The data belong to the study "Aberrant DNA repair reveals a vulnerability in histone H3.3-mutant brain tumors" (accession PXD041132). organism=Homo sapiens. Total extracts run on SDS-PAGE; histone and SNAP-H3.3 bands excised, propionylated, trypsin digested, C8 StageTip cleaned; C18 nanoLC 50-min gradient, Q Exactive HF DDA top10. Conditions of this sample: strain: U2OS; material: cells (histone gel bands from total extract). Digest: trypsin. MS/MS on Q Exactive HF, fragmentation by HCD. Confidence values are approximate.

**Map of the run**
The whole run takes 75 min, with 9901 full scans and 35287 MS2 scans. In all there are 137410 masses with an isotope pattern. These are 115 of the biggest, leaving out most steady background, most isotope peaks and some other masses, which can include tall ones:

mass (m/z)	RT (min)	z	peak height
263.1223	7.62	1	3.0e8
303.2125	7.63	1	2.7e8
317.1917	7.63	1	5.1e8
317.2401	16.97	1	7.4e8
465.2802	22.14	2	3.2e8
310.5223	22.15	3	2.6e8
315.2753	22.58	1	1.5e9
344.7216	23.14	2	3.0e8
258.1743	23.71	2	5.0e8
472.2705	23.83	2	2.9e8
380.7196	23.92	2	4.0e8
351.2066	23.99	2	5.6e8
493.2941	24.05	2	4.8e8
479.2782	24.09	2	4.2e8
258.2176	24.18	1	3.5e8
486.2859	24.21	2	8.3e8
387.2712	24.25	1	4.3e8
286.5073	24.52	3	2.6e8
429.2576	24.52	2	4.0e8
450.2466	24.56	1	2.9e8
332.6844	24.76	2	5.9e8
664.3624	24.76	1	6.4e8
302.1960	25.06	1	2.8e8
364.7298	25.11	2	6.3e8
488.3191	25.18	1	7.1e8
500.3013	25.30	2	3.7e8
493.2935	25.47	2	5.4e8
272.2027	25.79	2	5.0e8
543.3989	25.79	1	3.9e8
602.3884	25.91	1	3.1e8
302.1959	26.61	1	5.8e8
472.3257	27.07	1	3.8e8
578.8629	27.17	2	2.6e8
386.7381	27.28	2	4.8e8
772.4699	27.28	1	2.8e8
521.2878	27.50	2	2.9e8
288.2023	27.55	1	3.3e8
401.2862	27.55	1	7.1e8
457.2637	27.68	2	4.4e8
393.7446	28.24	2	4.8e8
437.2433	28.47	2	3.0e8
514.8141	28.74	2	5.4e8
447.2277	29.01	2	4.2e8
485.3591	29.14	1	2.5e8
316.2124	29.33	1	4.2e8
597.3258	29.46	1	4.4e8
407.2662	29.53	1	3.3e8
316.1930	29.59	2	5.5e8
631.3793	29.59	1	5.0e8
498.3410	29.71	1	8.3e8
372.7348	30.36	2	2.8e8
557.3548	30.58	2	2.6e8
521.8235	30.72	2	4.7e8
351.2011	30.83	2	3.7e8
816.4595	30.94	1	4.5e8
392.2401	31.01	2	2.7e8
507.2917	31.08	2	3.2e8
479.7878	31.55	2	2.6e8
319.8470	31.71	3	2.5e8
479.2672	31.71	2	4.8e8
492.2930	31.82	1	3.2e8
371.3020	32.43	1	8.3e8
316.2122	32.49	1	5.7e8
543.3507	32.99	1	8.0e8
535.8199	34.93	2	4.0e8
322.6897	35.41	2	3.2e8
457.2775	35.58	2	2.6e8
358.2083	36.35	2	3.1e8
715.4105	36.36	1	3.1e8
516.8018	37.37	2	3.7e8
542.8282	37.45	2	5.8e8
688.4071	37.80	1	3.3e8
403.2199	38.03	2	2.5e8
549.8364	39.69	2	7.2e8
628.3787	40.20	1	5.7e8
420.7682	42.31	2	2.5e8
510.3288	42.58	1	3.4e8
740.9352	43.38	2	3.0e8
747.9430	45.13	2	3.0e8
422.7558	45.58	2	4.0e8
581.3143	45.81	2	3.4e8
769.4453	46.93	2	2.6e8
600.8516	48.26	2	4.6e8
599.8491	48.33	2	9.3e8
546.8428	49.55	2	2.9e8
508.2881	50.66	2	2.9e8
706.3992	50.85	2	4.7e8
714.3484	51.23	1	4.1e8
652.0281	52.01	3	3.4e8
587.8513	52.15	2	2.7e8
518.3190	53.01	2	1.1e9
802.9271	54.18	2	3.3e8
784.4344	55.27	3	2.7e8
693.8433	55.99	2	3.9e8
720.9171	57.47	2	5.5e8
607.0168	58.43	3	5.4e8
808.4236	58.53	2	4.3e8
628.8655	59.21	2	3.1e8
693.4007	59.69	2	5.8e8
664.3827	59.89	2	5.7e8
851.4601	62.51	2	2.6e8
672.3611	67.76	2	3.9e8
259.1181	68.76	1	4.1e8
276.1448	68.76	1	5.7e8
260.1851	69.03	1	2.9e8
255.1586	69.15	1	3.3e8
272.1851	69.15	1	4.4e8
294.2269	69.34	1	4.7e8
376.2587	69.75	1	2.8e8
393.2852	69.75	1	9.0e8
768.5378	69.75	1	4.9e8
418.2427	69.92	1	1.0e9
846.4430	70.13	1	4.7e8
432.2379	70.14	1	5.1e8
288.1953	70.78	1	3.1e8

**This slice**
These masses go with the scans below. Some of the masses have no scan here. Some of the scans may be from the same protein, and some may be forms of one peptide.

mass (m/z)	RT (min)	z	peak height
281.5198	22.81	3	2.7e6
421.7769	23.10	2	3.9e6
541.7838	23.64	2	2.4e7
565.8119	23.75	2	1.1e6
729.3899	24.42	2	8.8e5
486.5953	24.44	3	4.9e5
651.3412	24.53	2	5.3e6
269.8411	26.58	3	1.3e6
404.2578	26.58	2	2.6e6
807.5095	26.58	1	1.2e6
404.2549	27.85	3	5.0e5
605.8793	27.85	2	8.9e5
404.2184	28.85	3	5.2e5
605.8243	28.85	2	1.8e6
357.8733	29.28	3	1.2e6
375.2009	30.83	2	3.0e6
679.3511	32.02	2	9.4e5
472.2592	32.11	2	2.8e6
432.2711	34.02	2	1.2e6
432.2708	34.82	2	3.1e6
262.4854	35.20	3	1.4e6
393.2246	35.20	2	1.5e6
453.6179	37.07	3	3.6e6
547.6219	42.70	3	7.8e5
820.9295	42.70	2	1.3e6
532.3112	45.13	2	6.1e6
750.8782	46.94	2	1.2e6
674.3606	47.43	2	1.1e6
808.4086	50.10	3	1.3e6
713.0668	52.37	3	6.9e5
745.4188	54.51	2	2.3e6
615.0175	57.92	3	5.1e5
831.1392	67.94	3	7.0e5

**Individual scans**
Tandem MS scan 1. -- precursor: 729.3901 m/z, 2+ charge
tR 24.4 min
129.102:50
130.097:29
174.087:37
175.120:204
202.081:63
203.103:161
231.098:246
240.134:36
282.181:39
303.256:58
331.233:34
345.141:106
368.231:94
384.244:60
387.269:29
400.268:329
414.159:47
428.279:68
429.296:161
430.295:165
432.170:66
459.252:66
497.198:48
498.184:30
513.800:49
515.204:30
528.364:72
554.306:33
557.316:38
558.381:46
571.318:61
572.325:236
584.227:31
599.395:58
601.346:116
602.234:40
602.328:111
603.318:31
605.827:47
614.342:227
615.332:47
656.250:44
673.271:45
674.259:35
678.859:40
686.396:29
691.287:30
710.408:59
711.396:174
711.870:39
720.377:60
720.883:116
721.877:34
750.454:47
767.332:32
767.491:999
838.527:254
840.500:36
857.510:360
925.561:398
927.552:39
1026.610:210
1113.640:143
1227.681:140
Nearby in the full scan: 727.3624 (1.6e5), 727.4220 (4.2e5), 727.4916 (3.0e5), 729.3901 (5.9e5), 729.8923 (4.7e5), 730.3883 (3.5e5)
Rank 1: TENSTSAPAAKPKR
Confidence: 99%
Protein: Histone H1.0 (H1-0, P07305)
Explained peaks: NS-CO internal at 174.087, y1+ at 175.120, NS internal at 202.081, a2+ at 203.103, b2+ at 231.098, APA internal at 240.134, b3+ at 345.141, PAAK internal at 368.231, y7++ at 384.244, y3+ at 400.268, b4-H2O+ at 414.159, b4+ at 432.170, y10++ at 513.800, b5-H2O+ at 515.204, y4+ at 528.364, y11++ at 557.316, y5+ at 599.395, b6-H2O+ at 602.234, y12-NH3++ at 605.827, y12++ at 614.342, b7-H2O+ at 673.271, b7-NH3+ at 674.259, y13++ at 678.859, b7+ at 691.287, prec-H2O++ at 720.377, prec-NH3++ at 720.883, y7-NH3+ at 750.454, y7+ at 767.491, y8+ at 838.527, y9+ at 925.561, y10+ at 1026.610, y11+ at 1113.640, y12+ at 1227.681

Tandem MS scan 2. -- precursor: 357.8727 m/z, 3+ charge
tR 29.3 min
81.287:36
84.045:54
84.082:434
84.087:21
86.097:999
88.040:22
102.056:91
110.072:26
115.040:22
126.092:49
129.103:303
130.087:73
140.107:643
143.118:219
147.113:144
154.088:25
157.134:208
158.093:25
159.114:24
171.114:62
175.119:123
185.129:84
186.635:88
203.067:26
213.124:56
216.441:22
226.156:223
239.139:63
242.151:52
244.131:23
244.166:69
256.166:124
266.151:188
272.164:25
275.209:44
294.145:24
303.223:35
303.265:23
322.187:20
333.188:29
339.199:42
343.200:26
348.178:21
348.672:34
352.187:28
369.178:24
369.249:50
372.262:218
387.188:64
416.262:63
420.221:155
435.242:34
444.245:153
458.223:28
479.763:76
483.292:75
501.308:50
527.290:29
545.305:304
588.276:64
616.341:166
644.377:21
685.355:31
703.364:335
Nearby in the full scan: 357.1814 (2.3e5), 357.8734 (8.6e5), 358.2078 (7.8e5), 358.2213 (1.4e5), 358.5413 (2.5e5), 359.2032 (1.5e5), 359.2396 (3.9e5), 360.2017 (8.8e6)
Rank 1: LAK[Propionyl]SDEPKK
Confidence: 90%
Protein: Histone H1.0 (H1-0, P07305)
Explained peaks: imm E-H2O at 84.045, imm K-NH3 at 84.082, imm L/I at 86.097, imm D at 88.040, imm E at 102.056, y1-H2O+ at 129.103, y1-NH3+ at 130.087, y1+ at 147.113, a2+ at 157.134, b2+ at 185.129, y3++ at 186.635, SD internal at 203.067, PK internal at 226.156, y4-H2O++ at 242.151, AK[Propionyl] internal at 256.166, y2+ at 275.209, AK[Propionyl]S internal at 343.200, y6++ at 352.187, K[Propionyl]SD-H2O internal at 369.178, b3+ at 369.249, y3+ at 372.262, K[Propionyl]SD internal at 387.188, y7-H2O++ at 435.242, y7++ at 444.245, AK[Propionyl]SD internal at 458.223, y8++ at 479.763, y4-H2O+ at 483.292, y4+ at 501.308, y6-H2O+ at 685.355, y6+ at 703.364

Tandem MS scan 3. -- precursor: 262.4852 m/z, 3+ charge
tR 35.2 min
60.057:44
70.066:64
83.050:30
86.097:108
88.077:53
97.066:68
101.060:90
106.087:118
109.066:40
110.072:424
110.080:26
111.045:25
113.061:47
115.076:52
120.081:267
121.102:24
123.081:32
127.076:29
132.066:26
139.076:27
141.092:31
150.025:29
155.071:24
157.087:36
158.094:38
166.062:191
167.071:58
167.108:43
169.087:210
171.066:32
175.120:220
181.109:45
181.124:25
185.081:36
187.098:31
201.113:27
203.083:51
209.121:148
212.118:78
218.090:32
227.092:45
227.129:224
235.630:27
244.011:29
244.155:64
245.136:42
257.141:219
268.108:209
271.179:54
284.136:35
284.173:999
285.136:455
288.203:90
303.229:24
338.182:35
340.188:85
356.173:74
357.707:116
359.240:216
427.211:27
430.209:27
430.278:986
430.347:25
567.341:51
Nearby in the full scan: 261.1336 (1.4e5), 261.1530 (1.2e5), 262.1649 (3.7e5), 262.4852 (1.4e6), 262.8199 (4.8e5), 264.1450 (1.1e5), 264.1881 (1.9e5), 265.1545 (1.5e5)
Rank 1: AFHAALR
Confidence: 99%
Protein: Actin-related protein 2/3 complex subunit 5-like protein (ARPC5L, Q9BPX5)
Explained peaks: imm L/I at 86.097, imm H at 110.072, imm F at 120.081, y1-NH3+ at 158.094, y1+ at 175.120, FH-CO internal at 257.141, y2-NH3+ at 271.179, y5++ at 284.173, FH internal at 285.136, y2+ at 288.203, b3+ at 356.173, y6++ at 357.707, y3+ at 359.240, b4+ at 427.211, y4+ at 430.278, y5+ at 567.341

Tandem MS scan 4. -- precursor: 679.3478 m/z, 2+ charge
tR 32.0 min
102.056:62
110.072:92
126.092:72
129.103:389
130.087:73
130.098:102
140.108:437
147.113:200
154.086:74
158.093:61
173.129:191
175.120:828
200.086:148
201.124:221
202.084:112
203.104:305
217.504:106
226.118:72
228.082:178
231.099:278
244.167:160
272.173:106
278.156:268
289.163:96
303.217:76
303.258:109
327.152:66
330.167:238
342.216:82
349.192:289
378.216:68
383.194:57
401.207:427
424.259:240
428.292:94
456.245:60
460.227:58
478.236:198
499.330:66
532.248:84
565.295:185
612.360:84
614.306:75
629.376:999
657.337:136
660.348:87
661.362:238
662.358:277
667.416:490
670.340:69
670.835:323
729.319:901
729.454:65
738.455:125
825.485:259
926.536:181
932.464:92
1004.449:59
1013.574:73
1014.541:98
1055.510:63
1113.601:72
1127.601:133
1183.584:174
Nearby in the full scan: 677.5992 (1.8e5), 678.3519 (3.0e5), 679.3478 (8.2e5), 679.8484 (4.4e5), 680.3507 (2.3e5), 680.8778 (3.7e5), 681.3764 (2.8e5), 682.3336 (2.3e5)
Relative to scan 1, the neutral mass is about 100.08 Da lighter. Recurring here: scan 1's b2+. Shifted by that mass: that scan's y7+ to 667.416 (y6+ here), y8+ to 738.455 (y7+ here), y9+ to 825.485 (y8+ here), y10+ to 926.536 (y9+ here), y11+ to 1013.574 (y10+ here).
Rank 1: TENSTSAPAAK[Propionyl]PK
Confidence: 90%
Protein: Histone H1.0 (H1-0, P07305)
Explained peaks: imm E at 102.056, y1-H2O+ at 129.103, y1-NH3+ at 130.087, y1+ at 147.113, a2+ at 203.104, b2+ at 231.099, y2+ at 244.167, PAAK[Propionyl] internal at 424.259, y3+ at 428.292, y4+ at 499.330, y6+ at 667.416, prec-H2O++ at 670.340, prec-NH3++ at 670.835, y7+ at 738.455, y8+ at 825.485, y9+ at 926.536, y10+ at 1013.574, y11+ at 1127.601

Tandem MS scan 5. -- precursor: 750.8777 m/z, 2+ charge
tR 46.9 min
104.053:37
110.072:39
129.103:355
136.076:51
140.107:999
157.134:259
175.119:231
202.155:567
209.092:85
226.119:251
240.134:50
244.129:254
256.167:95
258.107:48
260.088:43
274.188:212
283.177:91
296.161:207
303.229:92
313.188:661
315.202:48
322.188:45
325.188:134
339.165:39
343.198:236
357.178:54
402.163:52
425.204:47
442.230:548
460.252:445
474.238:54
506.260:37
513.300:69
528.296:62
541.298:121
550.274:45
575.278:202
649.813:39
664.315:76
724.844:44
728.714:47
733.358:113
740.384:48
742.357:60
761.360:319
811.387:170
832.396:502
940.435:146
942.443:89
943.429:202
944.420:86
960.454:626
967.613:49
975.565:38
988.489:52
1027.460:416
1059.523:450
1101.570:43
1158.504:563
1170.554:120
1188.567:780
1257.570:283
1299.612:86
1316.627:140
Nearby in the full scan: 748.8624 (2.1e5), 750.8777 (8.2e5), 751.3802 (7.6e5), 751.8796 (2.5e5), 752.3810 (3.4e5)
Rank 1: K[Propionyl]QEVQAWDGEVR
Confidence: 90%
Protein: Ubiquitin carboxyl-terminal hydrolase 5 (USP5, P45974)
Explained peaks: a1+ at 157.134, y1+ at 175.119, QE internal at 258.107, y2+ at 274.188, b2-NH3+ at 296.161, b2+ at 313.188, QEV-H2O internal at 339.165, QEV internal at 357.178, b3-NH3+ at 425.204, b3+ at 442.230, y4+ at 460.252, a4+ at 513.300, b4+ at 541.298, y5+ at 575.278, y11-H2O++ at 649.813, prec-NH3++ at 742.357, y6+ at 761.360, y7+ at 832.396, y8-H2O+ at 942.443, y8-NH3+ at 943.429, y8+ at 960.454, y9+ at 1059.523, y10-H2O+ at 1170.554, y10+ at 1188.567, y11+ at 1316.627

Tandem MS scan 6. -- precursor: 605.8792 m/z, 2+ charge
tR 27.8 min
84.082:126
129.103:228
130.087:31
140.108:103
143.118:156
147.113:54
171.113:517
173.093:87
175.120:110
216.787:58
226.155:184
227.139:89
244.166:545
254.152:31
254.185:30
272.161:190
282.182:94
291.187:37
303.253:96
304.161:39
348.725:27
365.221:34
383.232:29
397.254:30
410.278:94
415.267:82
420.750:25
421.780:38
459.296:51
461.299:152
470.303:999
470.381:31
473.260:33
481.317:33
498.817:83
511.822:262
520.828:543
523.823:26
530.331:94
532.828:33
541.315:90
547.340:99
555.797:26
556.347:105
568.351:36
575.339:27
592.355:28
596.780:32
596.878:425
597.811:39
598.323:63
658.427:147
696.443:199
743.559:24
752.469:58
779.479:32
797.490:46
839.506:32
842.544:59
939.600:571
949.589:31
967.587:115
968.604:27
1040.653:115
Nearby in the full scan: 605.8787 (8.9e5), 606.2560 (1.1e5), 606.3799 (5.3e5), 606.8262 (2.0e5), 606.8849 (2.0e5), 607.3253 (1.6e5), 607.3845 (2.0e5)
Rank 1: VATPK[Propionyl]KASKPK
Confidence: 90%
Protein: Histone H1.0 (H1-0, P07305)
Explained peaks: imm K-NH3 at 84.082, y1-H2O+ at 129.103, y1-NH3+ at 130.087, a2+ at 143.118, y1+ at 147.113, b2+ at 171.113, AT internal at 173.093, y2-H2O+ at 226.155, y2-NH3+ at 227.139, y2+ at 244.166, b3-H2O+ at 254.152, PK[Propionyl]-CO internal at 254.185, b3+ at 272.161, PK[Propionyl] internal at 282.182, TPK[Propionyl]-H2O internal at 365.221, TPK[Propionyl] internal at 383.232, PK[Propionyl]K internal at 410.278, KASK internal at 415.267, y7++ at 421.780, y4+ at 459.296, y8-H2O++ at 461.299, y8++ at 470.303, PK[Propionyl]KA internal at 481.317, y9-H2O++ at 511.822, y9++ at 520.828, b10-H2O++ at 523.823, y5+ at 530.331, b10++ at 532.828, y10-H2O++ at 547.340, y10++ at 556.347, PK[Propionyl]KAS internal at 568.351, prec-H2O++ at 596.878, y6+ at 658.427, PK[Propionyl]KASK internal at 696.443, b7+ at 752.469, b8+ at 839.506, y7+ at 842.544, y8+ at 939.600, b9-H2O+ at 949.589, y9+ at 1040.653

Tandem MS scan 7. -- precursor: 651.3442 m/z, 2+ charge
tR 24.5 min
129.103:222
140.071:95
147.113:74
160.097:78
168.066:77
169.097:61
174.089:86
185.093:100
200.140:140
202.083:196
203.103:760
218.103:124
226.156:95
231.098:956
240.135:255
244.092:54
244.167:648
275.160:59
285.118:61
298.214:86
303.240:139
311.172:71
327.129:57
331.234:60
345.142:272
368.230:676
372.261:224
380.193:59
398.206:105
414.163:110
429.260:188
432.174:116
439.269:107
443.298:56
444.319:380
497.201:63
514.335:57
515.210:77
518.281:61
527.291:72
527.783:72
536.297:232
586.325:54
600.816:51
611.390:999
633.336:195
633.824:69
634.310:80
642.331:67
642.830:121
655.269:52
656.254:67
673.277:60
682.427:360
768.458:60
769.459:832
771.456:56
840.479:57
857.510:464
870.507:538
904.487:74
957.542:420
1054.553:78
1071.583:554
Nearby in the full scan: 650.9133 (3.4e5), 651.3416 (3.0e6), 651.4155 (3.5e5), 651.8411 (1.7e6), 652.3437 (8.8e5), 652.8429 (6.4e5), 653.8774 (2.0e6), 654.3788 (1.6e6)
Against scan 4, the neutral mass is about 56.01 Da lighter. Shared peaks include that scan's b2+, y1+ and y2+. Moved by the same mass: that scan's y8+ to 769.459, y11+ to 1071.583.
Rank 1: TENSTSAPAAKPK
Confidence: 90%
Protein: Histone H1.0 (H1-0, P07305)
Explained peaks: y1-H2O+ at 129.103, y1+ at 147.113, AP internal at 169.097, NS-CO internal at 174.089, AK internal at 200.140, NS internal at 202.083, a2+ at 203.103, y2-H2O+ at 226.156, b2+ at 231.098, APA internal at 240.135, EN internal at 244.092, y2+ at 244.167, APAA internal at 311.172, b3-H2O+ at 327.129, b3+ at 345.142, PAAK internal at 368.230, y3+ at 372.261, b4-H2O+ at 414.163, b4+ at 432.174, y4+ at 443.298, y5+ at 514.335, b5-H2O+ at 515.210, y11-H2O++ at 527.291, y11-NH3++ at 527.783, y11++ at 536.297, y12++ at 600.816, y6+ at 611.390, prec-H2O++ at 642.331, prec-NH3++ at 642.830, b7-H2O+ at 673.277, y7+ at 682.427, y8+ at 769.459, y9+ at 870.507, y10+ at 957.542, y11-NH3+ at 1054.553, y11+ at 1071.583

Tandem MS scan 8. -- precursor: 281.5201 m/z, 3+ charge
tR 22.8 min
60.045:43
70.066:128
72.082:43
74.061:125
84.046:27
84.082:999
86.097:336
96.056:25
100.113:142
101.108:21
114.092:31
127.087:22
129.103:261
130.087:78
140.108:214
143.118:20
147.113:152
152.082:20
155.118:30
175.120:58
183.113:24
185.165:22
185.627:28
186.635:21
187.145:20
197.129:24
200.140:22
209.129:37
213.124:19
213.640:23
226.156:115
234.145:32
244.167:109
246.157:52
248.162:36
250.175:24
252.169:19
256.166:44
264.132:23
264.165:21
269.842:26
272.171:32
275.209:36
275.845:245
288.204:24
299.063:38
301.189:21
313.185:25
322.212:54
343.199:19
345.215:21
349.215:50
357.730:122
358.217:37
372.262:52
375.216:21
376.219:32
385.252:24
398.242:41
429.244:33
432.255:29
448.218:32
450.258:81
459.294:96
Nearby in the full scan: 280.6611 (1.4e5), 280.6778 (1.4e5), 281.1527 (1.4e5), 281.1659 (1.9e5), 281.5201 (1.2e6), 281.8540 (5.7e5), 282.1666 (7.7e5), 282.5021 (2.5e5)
Rank 1: KASK[Propionyl]PKK
Confidence: 30%
Not ruled out: K[Propionyl]ASKPKK - 25%
The site of the modification is ambiguous.
Protein: Histone H1.0 (H1-0, P07305), if the peptide is right
Explained peaks under the best match: imm S at 60.045, imm P at 70.066, y1++ at 74.061, imm K-NH3 at 84.082, a1+ at 101.108, y1-H2O+ at 129.103, y1-NH3+ at 130.087, y1+ at 147.113, b2-NH3+ at 183.113, y3++ at 186.635, b2+ at 200.140, y2+ at 275.209, prec-NH3+++ at 275.845, y5++ at 322.212, ASK[Propionyl] internal at 343.199, y6-NH3++ at 349.215, y6++ at 357.730, y3+ at 372.262

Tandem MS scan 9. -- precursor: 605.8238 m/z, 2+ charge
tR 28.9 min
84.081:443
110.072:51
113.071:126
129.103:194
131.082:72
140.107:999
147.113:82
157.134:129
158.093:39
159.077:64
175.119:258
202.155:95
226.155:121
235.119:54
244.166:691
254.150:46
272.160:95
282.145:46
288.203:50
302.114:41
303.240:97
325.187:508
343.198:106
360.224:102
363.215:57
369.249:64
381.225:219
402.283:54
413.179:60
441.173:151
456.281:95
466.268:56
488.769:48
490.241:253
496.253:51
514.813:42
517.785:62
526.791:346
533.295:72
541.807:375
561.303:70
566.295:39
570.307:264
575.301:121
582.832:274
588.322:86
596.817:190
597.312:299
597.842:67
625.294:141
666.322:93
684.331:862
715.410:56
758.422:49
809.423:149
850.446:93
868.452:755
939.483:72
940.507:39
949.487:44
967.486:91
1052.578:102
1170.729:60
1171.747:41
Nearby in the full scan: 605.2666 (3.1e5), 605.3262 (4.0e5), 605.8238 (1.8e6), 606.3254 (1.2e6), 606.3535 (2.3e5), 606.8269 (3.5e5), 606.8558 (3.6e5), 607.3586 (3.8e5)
Rank 1: ASK[Propionyl]K[Propionyl]STDHPK
Confidence: 90%
Protein: Histone H1.0 (H1-0, P07305)
Explained peaks: imm K-NH3 at 84.081, imm H at 110.072, y1-H2O+ at 129.103, a2+ at 131.082, y1+ at 147.113, b2+ at 159.077, y2-H2O+ at 226.155, HP internal at 235.119, y2+ at 244.166, SK[Propionyl]-H2O internal at 254.150, SK[Propionyl] internal at 272.160, b3-H2O+ at 325.187, b3+ at 343.198, y3-H2O+ at 363.215, K[Propionyl]K[Propionyl] internal at 369.249, y3+ at 381.225, STDH internal at 441.173, SK[Propionyl]K[Propionyl] internal at 456.281, y4+ at 496.253, y8-H2O++ at 517.785, y8++ at 526.791, y9-H2O++ at 561.303, y9++ at 570.307, prec-H2O++ at 596.817, prec-NH3++ at 597.312, y6-H2O+ at 666.322, y6+ at 684.331, y7-H2O+ at 850.446, y7+ at 868.452, b8+ at 967.486, y8+ at 1052.578

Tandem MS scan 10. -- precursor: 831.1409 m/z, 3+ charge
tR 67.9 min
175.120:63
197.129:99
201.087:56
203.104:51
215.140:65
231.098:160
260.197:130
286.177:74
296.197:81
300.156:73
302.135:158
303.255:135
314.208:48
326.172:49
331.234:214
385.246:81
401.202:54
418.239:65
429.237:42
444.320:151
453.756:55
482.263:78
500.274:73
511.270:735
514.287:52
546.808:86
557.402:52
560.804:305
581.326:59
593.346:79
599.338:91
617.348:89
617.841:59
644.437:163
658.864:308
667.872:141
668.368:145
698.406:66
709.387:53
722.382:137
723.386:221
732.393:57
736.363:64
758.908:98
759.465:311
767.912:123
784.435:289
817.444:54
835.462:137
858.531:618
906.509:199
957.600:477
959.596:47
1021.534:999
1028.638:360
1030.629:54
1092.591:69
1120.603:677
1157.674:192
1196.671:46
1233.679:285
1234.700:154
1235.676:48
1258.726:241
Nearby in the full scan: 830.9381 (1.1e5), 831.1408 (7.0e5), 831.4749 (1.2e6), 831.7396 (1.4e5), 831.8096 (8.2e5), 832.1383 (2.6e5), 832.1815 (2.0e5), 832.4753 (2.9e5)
Rank 1: TK[Propionyl]VHAELADVLTEAVVDSILAIK
Confidence: 90%
Protein: T-complex protein 1 subunit zeta (CCT6A, P40227)
Explained peaks: LT-H2O internal at 197.129, AE internal at 201.087, TE-CO internal at 203.104, LT internal at 215.140, TE internal at 231.098, y2+ at 260.197, b2+ at 286.177, LAD internal at 300.156, TEA internal at 302.135, y3-NH3+ at 314.208, y3+ at 331.234, b3+ at 385.246, TEAV internal at 401.202, b7++ at 418.239, DVLT internal at 429.237, y4+ at 444.320, b8++ at 453.756, b9++ at 511.270, y5+ at 557.402, b10++ at 560.804, b5+ at 593.346, b11++ at 617.348, y6+ at 644.437, b12-H2O++ at 658.864, b12++ at 667.872, b12++ isotope at 668.368, b6+ at 722.382, b13-H2O++ at 723.386, b13++ at 732.393, b14-H2O++ at 758.908, y7+ at 759.465, b14++ at 767.912, b15++ at 817.444, b7+ at 835.462, y8+ at 858.531, b8+ at 906.509, y9+ at 957.600, b9+ at 1021.534, y10+ at 1028.638, b10+ at 1120.603, y11+ at 1157.674, b11+ at 1233.679, y12+ at 1258.726

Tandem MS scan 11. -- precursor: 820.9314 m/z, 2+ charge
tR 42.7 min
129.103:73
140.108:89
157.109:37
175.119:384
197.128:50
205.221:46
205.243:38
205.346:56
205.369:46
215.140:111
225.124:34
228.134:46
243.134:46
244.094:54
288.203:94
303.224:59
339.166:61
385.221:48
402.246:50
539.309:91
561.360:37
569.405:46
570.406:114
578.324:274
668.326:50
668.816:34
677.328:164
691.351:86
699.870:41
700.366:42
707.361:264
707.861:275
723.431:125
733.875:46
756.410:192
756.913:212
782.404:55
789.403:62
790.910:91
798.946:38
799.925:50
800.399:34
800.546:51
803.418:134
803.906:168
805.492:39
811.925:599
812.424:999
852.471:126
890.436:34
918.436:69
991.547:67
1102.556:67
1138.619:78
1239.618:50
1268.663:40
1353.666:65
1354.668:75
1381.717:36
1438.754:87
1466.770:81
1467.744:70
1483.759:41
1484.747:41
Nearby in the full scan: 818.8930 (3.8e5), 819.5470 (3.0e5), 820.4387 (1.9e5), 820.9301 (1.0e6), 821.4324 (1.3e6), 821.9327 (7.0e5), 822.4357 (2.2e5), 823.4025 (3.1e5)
Rank 1: ELNEFREK[Propionyl]HNIR
Confidence: 90%
Protein: Prefoldin subunit 2 (PFDN2, Q9UHV9)
Explained peaks: y1-H2O+ at 157.109, y1+ at 175.119, a2+ at 215.140, b2-H2O+ at 225.124, LN internal at 228.134, b2+ at 243.134, NE internal at 244.094, y2+ at 288.203, b3-H2O+ at 339.166, y3-NH3+ at 385.221, y3+ at 402.246, y4+ at 539.309, y8++ at 578.324, b10-H2O++ at 668.326, b10-NH3++ at 668.816, b10++ at 677.328, y10-NH3++ at 691.351, y10++ at 699.870, y10++ isotope at 700.366, y5+ at 723.431, b11++ at 733.875, y11++ at 756.410, y11++ isotope at 756.913, b6+ at 789.403, prec-H2O++ at 811.925, prec-NH3++ at 812.424, y6+ at 852.471, a7+ at 890.436, b7+ at 918.436, y7-NH3+ at 991.547, b8+ at 1102.556, y8-NH3+ at 1138.619, b9+ at 1239.618, b10+ at 1353.666, b10+ isotope at 1354.668, y10-NH3+ at 1381.717

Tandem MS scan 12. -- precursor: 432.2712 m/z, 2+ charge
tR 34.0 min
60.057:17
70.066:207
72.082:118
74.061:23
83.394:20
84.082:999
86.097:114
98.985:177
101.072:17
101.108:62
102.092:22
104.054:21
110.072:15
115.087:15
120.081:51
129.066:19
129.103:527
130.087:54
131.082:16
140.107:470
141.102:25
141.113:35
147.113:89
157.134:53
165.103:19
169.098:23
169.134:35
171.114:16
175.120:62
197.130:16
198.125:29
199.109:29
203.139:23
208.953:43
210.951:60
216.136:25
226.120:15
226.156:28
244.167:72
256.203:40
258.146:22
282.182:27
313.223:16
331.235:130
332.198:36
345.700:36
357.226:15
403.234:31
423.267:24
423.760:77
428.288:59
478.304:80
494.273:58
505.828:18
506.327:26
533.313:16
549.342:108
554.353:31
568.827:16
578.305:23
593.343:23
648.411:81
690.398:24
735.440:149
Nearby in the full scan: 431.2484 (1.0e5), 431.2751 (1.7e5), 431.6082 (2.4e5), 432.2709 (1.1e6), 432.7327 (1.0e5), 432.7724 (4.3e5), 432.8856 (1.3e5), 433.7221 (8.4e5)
Rank 1: KSVAFK[Propionyl]K
Confidence: 90%
Protein: Histone H1.0 (H1-0, P07305)
Explained peaks: imm V at 72.082, imm K-NH3 at 84.082, a1+ at 101.108, imm F at 120.081, y1-H2O+ at 129.103, y1-NH3+ at 130.087, y1+ at 147.113, b2-H2O+ at 198.125, b2-NH3+ at 199.109, b2+ at 216.136, SVA internal at 258.146, y2-H2O+ at 313.223, y2+ at 331.235, AFK[Propionyl] internal at 403.234, prec-H2O++ at 423.267, prec-NH3++ at 423.760, y3+ at 478.304, b5+ at 533.313, y4+ at 549.342, y5+ at 648.411, y6+ at 735.440

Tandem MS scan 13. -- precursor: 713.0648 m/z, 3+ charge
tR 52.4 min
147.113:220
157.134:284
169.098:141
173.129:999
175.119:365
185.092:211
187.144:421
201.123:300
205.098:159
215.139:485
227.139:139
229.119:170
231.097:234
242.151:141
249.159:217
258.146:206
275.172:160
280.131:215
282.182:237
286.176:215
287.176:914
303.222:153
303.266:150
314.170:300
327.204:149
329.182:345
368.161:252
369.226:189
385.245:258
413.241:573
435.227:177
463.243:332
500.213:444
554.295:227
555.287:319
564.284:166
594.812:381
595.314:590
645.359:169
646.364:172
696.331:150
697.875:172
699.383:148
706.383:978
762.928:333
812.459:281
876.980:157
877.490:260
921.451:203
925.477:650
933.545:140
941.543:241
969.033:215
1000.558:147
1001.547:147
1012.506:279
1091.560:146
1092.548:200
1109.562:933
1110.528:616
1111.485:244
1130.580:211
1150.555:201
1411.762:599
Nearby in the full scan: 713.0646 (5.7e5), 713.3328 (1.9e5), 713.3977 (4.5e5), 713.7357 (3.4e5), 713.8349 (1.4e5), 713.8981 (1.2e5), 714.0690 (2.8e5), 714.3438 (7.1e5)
Rank 1: TVK[Propionyl]EVLPALENNKEQIQK
Confidence: 90%
Protein: Prefoldin subunit 2 (PFDN2, Q9UHV9)
Explained peaks: y1+ at 147.113, a2+ at 173.129, b2+ at 201.123, y2-NH3+ at 258.146, y2+ at 275.172, LPA internal at 282.182, ALE internal at 314.170, b3+ at 385.245, VK[Propionyl]E internal at 413.241, y5+ at 645.359, y16+++ at 646.364, y12-NH3++ at 697.875, y12++ at 706.383, y13++ at 762.928, y14++ at 812.459, y15++ at 876.980, y16++ at 969.033, y8+ at 1001.547, y9+ at 1130.580, y12+ at 1411.762

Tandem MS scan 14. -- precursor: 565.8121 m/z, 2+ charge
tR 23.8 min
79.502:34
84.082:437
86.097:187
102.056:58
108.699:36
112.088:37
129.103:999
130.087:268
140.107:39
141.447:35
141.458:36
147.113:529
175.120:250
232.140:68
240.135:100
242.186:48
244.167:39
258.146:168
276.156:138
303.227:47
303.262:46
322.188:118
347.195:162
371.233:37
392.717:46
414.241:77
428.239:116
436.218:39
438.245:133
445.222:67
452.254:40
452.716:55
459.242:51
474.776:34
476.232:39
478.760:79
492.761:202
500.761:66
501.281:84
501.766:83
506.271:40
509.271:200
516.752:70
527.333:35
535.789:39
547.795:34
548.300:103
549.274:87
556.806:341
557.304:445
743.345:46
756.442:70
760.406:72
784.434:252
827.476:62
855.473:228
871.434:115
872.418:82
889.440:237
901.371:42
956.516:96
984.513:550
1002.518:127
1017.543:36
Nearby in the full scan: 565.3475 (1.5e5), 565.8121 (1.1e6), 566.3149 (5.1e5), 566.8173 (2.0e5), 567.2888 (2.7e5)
Rank 1: LKERQEAEK
Confidence: 99%
Protein: U2 small nuclear ribonucleoprotein A' (SNRPA1, P09661)
Explained peaks: imm K-NH3 at 84.082, imm L/I at 86.097, imm E at 102.056, imm R-NH3 at 112.088, y1-H2O+ at 129.103, y1-NH3+ at 130.087, y1+ at 147.113, b2+ at 242.186, y2-H2O+ at 258.146, y2+ at 276.156, y3+ at 347.195, b3+ at 371.233, b6++ at 392.717, b7++ at 428.239, y7-H2O++ at 436.218, y7++ at 445.222, y4+ at 476.232, b8++ at 492.761, y8-NH3++ at 500.761, y8++ at 509.271, b4+ at 527.333, prec-H2O++ at 556.806, prec-NH3++ at 557.304, a6+ at 756.442, y6+ at 760.406, b6+ at 784.434, a7+ at 827.476, b7+ at 855.473, y7-H2O+ at 871.434, y7-NH3+ at 872.418, y7+ at 889.440, a8+ at 956.516, b8+ at 984.513, y8+ at 1017.543

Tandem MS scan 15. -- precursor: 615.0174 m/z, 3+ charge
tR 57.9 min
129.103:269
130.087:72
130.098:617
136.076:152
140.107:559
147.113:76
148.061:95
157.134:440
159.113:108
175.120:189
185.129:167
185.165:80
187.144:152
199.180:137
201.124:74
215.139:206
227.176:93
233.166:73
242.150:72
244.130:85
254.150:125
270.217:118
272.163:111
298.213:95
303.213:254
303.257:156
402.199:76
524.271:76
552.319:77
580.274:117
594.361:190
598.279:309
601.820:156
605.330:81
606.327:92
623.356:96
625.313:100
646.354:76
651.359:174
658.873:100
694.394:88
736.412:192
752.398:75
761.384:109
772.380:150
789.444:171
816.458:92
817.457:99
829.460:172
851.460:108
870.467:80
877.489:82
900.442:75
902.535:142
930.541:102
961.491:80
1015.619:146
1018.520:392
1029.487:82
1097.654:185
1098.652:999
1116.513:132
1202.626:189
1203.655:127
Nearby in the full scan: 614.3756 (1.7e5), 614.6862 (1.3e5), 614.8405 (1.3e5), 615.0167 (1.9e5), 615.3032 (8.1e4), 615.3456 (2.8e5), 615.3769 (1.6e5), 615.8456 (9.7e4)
Rank 1: ALSVGLVK[Propionyl]GSIDEVDKR selected as M+1
Confidence: 90%
Protein: 26S proteasome non-ATPase regulatory subunit 13 (PSMD13, Q9UNM6)
Explained peaks: a2+ at 157.134, y1+ at 175.120, b2+ at 185.129, SVG internal at 244.130, b3-H2O+ at 254.150, b3+ at 272.163, y2+ at 303.213, y10++ at 601.820, y5+ at 646.354, y11++ at 651.359, y13++ at 736.412, y6+ at 761.384, y15++ at 829.460, y16-NH3++ at 877.489, y8+ at 961.491, y9+ at 1018.520, y10+ at 1202.626

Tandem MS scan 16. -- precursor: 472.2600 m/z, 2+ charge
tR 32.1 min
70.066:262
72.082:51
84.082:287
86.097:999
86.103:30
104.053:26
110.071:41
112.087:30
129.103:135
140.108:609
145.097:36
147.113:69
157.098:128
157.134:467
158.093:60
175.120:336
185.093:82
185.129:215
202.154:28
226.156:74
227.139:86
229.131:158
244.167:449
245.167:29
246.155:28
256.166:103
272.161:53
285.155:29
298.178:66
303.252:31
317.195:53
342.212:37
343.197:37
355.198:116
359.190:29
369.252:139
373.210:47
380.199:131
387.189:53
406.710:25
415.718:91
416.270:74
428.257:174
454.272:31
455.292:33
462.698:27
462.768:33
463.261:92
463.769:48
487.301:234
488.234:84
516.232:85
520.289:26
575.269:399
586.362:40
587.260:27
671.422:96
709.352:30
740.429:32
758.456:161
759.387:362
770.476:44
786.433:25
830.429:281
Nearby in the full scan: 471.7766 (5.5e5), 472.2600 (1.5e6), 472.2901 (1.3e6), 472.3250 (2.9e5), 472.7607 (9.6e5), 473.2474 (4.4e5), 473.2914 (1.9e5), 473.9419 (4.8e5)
Compared with scan 2, the neutral mass is about 128.09 Da lighter. Shared peaks include scan 2's b2+, b3+ and y1+. Moved by the same mass, divided by the ion's charge: that scan's y3+ to 244.167 (y2+ here), y4+ to 373.210 (y3+ here), y6+ to 575.269 (y5+ here), y7++ to 380.199 (y6++ here), y8++ to 415.718 (y7++ here).
Rank 1: LAK[Propionyl]SDEPK
Confidence: 90%
Protein: Histone H1.0 (H1-0, P07305)
Explained peaks: imm P at 70.066, imm K-NH3 at 84.082, imm L/I at 86.097, y1-H2O+ at 129.103, y1+ at 147.113, a2+ at 157.134, b2+ at 185.129, y2-H2O+ at 226.156, y2-NH3+ at 227.139, y2+ at 244.167, AK[Propionyl] internal at 256.166, K[Propionyl]S internal at 272.161, AK[Propionyl]S internal at 343.197, y3-H2O+ at 355.198, b3+ at 369.252, y3+ at 373.210, y6++ at 380.199, K[Propionyl]SD internal at 387.189, y7-H2O++ at 406.710, y7++ at 415.718, y4+ at 488.234, K[Propionyl]SDE internal at 516.232, y5+ at 575.269, y6+ at 759.387, y7+ at 830.429

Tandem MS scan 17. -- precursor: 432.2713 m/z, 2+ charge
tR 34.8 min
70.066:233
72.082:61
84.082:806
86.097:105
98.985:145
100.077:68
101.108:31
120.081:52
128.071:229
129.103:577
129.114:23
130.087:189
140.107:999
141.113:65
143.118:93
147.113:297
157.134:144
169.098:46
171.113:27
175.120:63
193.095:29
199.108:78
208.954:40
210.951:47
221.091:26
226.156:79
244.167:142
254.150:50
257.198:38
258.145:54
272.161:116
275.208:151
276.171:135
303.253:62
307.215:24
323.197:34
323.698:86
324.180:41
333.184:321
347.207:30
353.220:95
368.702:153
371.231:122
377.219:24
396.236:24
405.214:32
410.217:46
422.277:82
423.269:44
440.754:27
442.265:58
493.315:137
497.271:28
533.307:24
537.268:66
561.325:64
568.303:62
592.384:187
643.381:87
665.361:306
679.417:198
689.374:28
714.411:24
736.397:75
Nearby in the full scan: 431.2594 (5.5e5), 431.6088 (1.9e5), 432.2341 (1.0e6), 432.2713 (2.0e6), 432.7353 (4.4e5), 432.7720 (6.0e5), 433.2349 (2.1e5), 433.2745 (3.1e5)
Rank 1: K[Propionyl]SVAFKK
Confidence: 80%
Not ruled out: [Propionyl]-KSVAFKK - 10%
The site of the modification is ambiguous.
Protein: Histone H1.0 (H1-0, P07305)
Explained peaks under the best match: imm V at 72.082, imm K-NH3 at 84.082, imm K at 101.108, imm F at 120.081, y1-H2O+ at 129.103, y1-NH3+ at 130.087, y1+ at 147.113, a1+ at 157.134, a2+ at 244.167, b2-H2O+ at 254.150, y2-H2O+ at 257.198, SVA internal at 258.145, b2+ at 272.161, y2+ at 275.208, AFK internal at 347.207, b3-H2O+ at 353.220, b3+ at 371.231, SVAF internal at 405.214, y3+ at 422.277, prec-H2O++ at 423.269, b4+ at 442.265, y4+ at 493.315, y5+ at 592.384, y6+ at 679.417

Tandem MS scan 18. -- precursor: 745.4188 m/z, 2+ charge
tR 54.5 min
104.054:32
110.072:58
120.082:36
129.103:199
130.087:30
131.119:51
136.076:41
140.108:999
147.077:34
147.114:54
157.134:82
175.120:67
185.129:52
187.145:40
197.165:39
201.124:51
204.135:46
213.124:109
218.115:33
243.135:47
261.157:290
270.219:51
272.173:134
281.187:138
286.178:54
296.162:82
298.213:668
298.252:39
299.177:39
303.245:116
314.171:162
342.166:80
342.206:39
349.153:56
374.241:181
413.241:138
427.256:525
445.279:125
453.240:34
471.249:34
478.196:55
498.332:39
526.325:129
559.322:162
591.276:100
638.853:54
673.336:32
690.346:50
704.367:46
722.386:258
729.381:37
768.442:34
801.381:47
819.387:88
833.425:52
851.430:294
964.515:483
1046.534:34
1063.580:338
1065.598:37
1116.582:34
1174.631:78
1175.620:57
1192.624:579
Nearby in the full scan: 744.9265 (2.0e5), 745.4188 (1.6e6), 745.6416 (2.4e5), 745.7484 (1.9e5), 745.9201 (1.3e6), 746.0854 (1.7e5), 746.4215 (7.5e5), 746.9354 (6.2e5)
Rank 1: LK[Propionyl]EVLEYNAIGGK
Confidence: 90%
Protein: Farnesyl pyrophosphate synthase (FDPS, P14324)
Explained peaks: y1-H2O+ at 129.103, y1-NH3+ at 130.087, imm Y at 136.076, y1+ at 147.114, AI-CO internal at 157.134, AI internal at 185.129, y2+ at 204.135, LE internal at 243.135, y3+ at 261.157, a2+ at 270.219, b2-NH3+ at 281.187, K[Propionyl]E-CO internal at 286.178, K[Propionyl]E-H2O internal at 296.162, b2+ at 298.213, K[Propionyl]E internal at 314.171, EVL internal at 342.206, YNA internal at 349.153, y4+ at 374.241, K[Propionyl]EV internal at 413.241, b3+ at 427.256, y5+ at 445.279, EVLE internal at 471.249, EYNA internal at 478.196, a4+ at 498.332, b4+ at 526.325, y6+ at 559.322, y7+ at 722.386, y8-H2O+ at 833.425, y8+ at 851.430, y9+ at 964.515, y10+ at 1063.580, y11+ at 1192.624

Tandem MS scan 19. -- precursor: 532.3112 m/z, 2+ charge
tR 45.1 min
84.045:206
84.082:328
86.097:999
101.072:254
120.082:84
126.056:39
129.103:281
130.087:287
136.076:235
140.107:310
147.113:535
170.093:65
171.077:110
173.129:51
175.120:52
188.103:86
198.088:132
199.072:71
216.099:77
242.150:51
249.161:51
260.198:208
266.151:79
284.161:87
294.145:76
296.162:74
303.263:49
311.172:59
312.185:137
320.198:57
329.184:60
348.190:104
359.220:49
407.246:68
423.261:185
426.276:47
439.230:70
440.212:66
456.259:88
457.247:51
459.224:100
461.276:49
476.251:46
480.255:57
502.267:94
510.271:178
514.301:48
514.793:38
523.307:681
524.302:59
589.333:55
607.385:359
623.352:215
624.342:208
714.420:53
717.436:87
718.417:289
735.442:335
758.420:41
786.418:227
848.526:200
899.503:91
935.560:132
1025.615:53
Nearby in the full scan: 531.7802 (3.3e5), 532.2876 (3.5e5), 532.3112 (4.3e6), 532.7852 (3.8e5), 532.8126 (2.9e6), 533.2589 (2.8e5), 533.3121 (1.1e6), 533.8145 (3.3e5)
Rank 1: QSIQK[Propionyl]YIK
Confidence: 90%
Protein: Histone H1.0 (H1-0, P07305)
Explained peaks: imm Q-NH3 at 84.045, imm K-NH3 at 84.082, imm L/I at 86.097, a1+ at 101.072, y1-H2O+ at 129.103, y1-NH3+ at 130.087, imm Y at 136.076, y1+ at 147.113, a2+ at 188.103, b2-H2O+ at 198.088, b2-NH3+ at 199.072, b2+ at 216.099, IQ internal at 242.150, y2+ at 260.198, b3-H2O+ at 311.172, K[Propionyl]Y-CO internal at 320.198, b3+ at 329.184, K[Propionyl]Y internal at 348.190, y3+ at 423.261, IQK[Propionyl] internal at 426.276, b4-H2O+ at 439.230, b4-NH3+ at 440.212, b4+ at 457.247, K[Propionyl]YI internal at 461.276, QK[Propionyl]Y internal at 476.251, prec-H2O++ at 523.307, IQK[Propionyl]Y internal at 589.333, y4+ at 607.385, b5-H2O+ at 623.352, b5-NH3+ at 624.342, y5-NH3+ at 718.417, y5+ at 735.442, b6-H2O+ at 786.418, y6+ at 848.526, b7-H2O+ at 899.503, y7+ at 935.560

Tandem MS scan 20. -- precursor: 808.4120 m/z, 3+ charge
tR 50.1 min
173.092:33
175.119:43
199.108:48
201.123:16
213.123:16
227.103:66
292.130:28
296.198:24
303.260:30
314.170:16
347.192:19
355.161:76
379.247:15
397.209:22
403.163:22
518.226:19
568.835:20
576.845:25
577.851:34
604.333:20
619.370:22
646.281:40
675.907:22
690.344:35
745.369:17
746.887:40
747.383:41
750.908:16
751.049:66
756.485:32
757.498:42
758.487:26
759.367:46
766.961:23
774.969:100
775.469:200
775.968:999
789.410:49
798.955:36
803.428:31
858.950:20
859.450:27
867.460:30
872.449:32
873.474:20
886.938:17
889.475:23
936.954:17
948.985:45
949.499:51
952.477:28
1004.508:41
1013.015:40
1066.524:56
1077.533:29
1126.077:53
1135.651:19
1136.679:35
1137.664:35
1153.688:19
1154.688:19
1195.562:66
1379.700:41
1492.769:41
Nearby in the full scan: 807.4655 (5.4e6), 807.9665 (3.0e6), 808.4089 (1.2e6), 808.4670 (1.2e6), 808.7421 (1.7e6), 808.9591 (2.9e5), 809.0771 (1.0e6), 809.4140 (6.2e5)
Rank 1: ATPEQYQILK[Propionyl]ENYGQKEAEK
Confidence: 90%
Protein: Farnesyl pyrophosphate synthase (FDPS, P14324)
Explained peaks: b2+ at 173.092, y3+ at 347.192, PEQ internal at 355.161, PEQY internal at 518.226, y5+ at 604.333, PEQYQ internal at 646.281, y11++ at 690.344, y12++ at 746.887, y12++ isotope at 747.383, y18+++ at 751.049, PEQYQI internal at 759.367, y7+ at 789.410, y13++ at 803.428, y14-NH3++ at 858.950, y14-NH3++ isotope at 859.450, y14++ at 867.460, y15++ at 948.985, y8+ at 952.477, y16-NH3++ at 1004.508, y16++ at 1013.015, y9+ at 1066.524, y17++ at 1077.533, y18++ at 1126.077, y10+ at 1195.562, y11+ at 1379.700, y12+ at 1492.769

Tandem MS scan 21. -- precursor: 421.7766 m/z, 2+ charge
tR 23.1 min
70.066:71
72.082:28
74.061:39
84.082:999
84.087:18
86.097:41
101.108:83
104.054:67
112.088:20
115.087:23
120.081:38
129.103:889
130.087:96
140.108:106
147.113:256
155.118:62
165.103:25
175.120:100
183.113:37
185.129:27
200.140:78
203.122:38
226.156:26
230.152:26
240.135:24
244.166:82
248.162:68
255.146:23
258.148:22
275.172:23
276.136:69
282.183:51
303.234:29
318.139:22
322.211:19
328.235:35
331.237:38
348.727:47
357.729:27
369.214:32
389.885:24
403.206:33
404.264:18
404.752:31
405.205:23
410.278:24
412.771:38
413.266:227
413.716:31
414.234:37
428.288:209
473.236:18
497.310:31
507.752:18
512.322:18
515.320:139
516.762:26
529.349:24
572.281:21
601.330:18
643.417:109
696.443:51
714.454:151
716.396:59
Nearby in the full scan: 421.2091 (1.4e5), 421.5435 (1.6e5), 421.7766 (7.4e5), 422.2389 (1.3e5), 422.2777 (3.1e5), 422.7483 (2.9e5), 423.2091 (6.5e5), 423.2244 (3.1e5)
Rank 1: KASKPK[Propionyl]K
Confidence: 45%
Not ruled out: KAKSPK[Propionyl]K - 45%
The order of two neighbouring residues is in doubt.
Protein: Histone H1.0 (H1-0, P07305), if the peptide is right
Explained peaks under the best match: imm P at 70.066, imm K-NH3 at 84.082, a1+ at 101.108, y1-H2O+ at 129.103, y1-NH3+ at 130.087, y1+ at 147.113, b2-NH3+ at 183.113, b2+ at 200.140, y5++ at 322.211, y2+ at 331.237, b6++ at 348.727, y6++ at 357.729, y3-H2O+ at 410.278, prec-H2O++ at 412.771, prec-NH3++ at 413.266, y3+ at 428.288, SKPK[Propionyl] internal at 497.310, b5+ at 512.322, y5+ at 643.417, b6+ at 696.443, y6+ at 714.454

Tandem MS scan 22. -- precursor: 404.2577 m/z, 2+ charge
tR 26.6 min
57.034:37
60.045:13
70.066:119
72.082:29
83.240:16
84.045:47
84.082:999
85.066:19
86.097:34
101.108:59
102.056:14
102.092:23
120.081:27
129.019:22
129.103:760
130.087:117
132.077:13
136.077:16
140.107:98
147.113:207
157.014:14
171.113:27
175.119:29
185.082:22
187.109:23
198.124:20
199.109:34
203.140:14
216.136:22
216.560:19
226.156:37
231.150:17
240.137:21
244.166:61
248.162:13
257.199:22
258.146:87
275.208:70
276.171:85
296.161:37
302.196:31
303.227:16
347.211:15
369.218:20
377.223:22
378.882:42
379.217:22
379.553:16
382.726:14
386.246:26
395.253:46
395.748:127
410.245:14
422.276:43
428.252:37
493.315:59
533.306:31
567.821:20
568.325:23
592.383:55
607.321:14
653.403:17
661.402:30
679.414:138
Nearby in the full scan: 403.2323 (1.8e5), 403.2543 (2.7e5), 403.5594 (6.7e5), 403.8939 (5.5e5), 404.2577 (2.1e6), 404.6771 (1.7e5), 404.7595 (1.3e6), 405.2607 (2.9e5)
Against scan 12, the neutral mass is about 56.03 Da lighter. Shared peaks include that scan's b2+, b5+ and y1+. Moved by the same mass: that scan's y2+ to 275.208, y3+ to 422.276, y4+ to 493.315, y5+ to 592.383, y6+ to 679.414.
Rank 1: KSVAFKK
Confidence: 99%
Protein: Histone H1.0 (H1-0, P07305)
Explained peaks: imm S at 60.045, imm V at 72.082, imm K-NH3 at 84.082, a1+ at 101.108, imm F at 120.081, y1-H2O+ at 129.103, y1-NH3+ at 130.087, y1+ at 147.113, b2-H2O+ at 198.124, b2-NH3+ at 199.109, b2+ at 216.136, SVA-H2O internal at 240.137, y2-H2O+ at 257.199, SVA internal at 258.146, y2+ at 275.208, AFK internal at 347.211, b4-NH3+ at 369.218, b4+ at 386.246, prec-H2O++ at 395.253, prec-NH3++ at 395.748, y3+ at 422.276, y4+ at 493.315, b5+ at 533.306, y5+ at 592.383, b6+ at 661.402, y6+ at 679.414

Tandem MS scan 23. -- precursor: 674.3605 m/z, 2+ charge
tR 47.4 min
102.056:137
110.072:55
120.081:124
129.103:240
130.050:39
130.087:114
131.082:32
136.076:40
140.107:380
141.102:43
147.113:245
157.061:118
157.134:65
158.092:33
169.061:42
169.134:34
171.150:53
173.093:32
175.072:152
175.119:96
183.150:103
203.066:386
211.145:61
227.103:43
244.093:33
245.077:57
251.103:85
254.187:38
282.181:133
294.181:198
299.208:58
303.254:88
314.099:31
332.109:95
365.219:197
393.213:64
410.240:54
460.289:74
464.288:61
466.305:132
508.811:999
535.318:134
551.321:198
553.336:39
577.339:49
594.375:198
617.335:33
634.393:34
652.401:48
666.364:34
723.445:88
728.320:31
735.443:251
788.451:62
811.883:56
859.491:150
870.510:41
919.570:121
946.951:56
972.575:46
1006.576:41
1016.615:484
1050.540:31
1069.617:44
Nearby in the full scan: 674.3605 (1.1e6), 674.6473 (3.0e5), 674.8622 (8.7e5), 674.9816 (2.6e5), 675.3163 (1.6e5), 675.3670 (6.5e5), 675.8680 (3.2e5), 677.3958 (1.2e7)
Rank 1: SDEPK[Propionyl]K[Propionyl]SVAFK
Confidence: 90%
Protein: Histone H1.0 (H1-0, P07305)
Explained peaks: imm E at 102.056, imm F at 120.081, y1-H2O+ at 129.103, y1-NH3+ at 130.087, y1+ at 147.113, a2+ at 175.072, b2+ at 203.066, EP internal at 227.103, DE internal at 245.077, PK[Propionyl]-CO internal at 254.187, PK[Propionyl] internal at 282.181, y2+ at 294.181, b3-H2O+ at 314.099, b3+ at 332.109, y3+ at 365.219, y7++ at 460.289, y4+ at 464.288, PK[Propionyl]K[Propionyl] internal at 466.305, y8++ at 508.811, y5+ at 551.321, PK[Propionyl]K[Propionyl]S internal at 553.336, PK[Propionyl]K[Propionyl]SV internal at 652.401, PK[Propionyl]K[Propionyl]SVA internal at 723.445, y6+ at 735.443, y7+ at 919.570, y8+ at 1016.615

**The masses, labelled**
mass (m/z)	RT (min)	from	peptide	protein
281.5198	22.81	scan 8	KASK[Propionyl]PKK (only a guess)	H1-0, if the peptide is right
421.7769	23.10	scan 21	KASKPK[Propionyl]K (only a guess)	H1-0, if the peptide is right
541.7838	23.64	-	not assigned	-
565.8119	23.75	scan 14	LKERQEAEK	SNRPA1
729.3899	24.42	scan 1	TENSTSAPAAKPKR	H1-0
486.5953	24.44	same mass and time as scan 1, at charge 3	TENSTSAPAAKPKR	H1-0
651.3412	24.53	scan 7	TENSTSAPAAKPK	H1-0
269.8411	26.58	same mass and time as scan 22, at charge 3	KSVAFKK	H1-0
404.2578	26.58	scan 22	KSVAFKK	H1-0
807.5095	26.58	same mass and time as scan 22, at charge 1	KSVAFKK	H1-0
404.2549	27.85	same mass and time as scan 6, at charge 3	VATPK[Propionyl]KASKPK	H1-0
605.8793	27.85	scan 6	VATPK[Propionyl]KASKPK	H1-0
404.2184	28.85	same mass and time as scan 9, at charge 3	ASK[Propionyl]K[Propionyl]STDHPK	H1-0
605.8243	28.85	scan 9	ASK[Propionyl]K[Propionyl]STDHPK	H1-0
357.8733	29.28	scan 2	LAK[Propionyl]SDEPKK	H1-0
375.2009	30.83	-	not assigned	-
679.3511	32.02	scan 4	TENSTSAPAAK[Propionyl]PK	H1-0
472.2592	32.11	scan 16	LAK[Propionyl]SDEPK	H1-0
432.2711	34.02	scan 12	KSVAFK[Propionyl]K	H1-0
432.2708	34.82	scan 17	K[Propionyl]SVAFKK (site uncertain)	H1-0
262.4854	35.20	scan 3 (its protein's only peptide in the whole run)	AFHAALR	ARPC5L (rests on one peptide)
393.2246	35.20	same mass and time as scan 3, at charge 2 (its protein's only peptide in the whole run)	AFHAALR	ARPC5L (rests on one peptide)
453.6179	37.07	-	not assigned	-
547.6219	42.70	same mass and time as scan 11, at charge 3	ELNEFREK[Propionyl]HNIR	PFDN2
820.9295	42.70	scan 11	ELNEFREK[Propionyl]HNIR	PFDN2
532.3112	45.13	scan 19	QSIQK[Propionyl]YIK	H1-0
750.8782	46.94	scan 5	K[Propionyl]QEVQAWDGEVR	USP5
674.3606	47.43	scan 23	SDEPK[Propionyl]K[Propionyl]SVAFK	H1-0
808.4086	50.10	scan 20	ATPEQYQILK[Propionyl]ENYGQKEAEK	FDPS
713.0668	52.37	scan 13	TVK[Propionyl]EVLPALENNKEQIQK	PFDN2
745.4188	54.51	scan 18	LK[Propionyl]EVLEYNAIGGK	FDPS
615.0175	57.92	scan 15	ALSVGLVK[Propionyl]GSIDEVDKR selected as M+1	PSMD13
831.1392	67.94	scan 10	TK[Propionyl]VHAELADVLTEAVVDSILAIK	CCT6A

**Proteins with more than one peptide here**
- Scans 1, 2, 4, 6, 7, 9, 12, 16, 17, 19, 22 and 23: 9 peptides of Histone H1.0 (H1-0, P07305). These scans cover residues 2-15, 18-27, 48-55, 95-109 and 117-127 of its 194 residues. Scans 8 and 21 may belong here too.
- Scans 11 and 13: 2 peptides of Prefoldin subunit 2 (PFDN2, Q9UHV9). These scans cover residues 82-99 and 114-125 of its 154 residues.
- Scans 18 and 20: 2 peptides of Farnesyl pyrophosphate synthase (FDPS, P14324). These scans cover residues 111-123 and 344-363 of its 419 residues.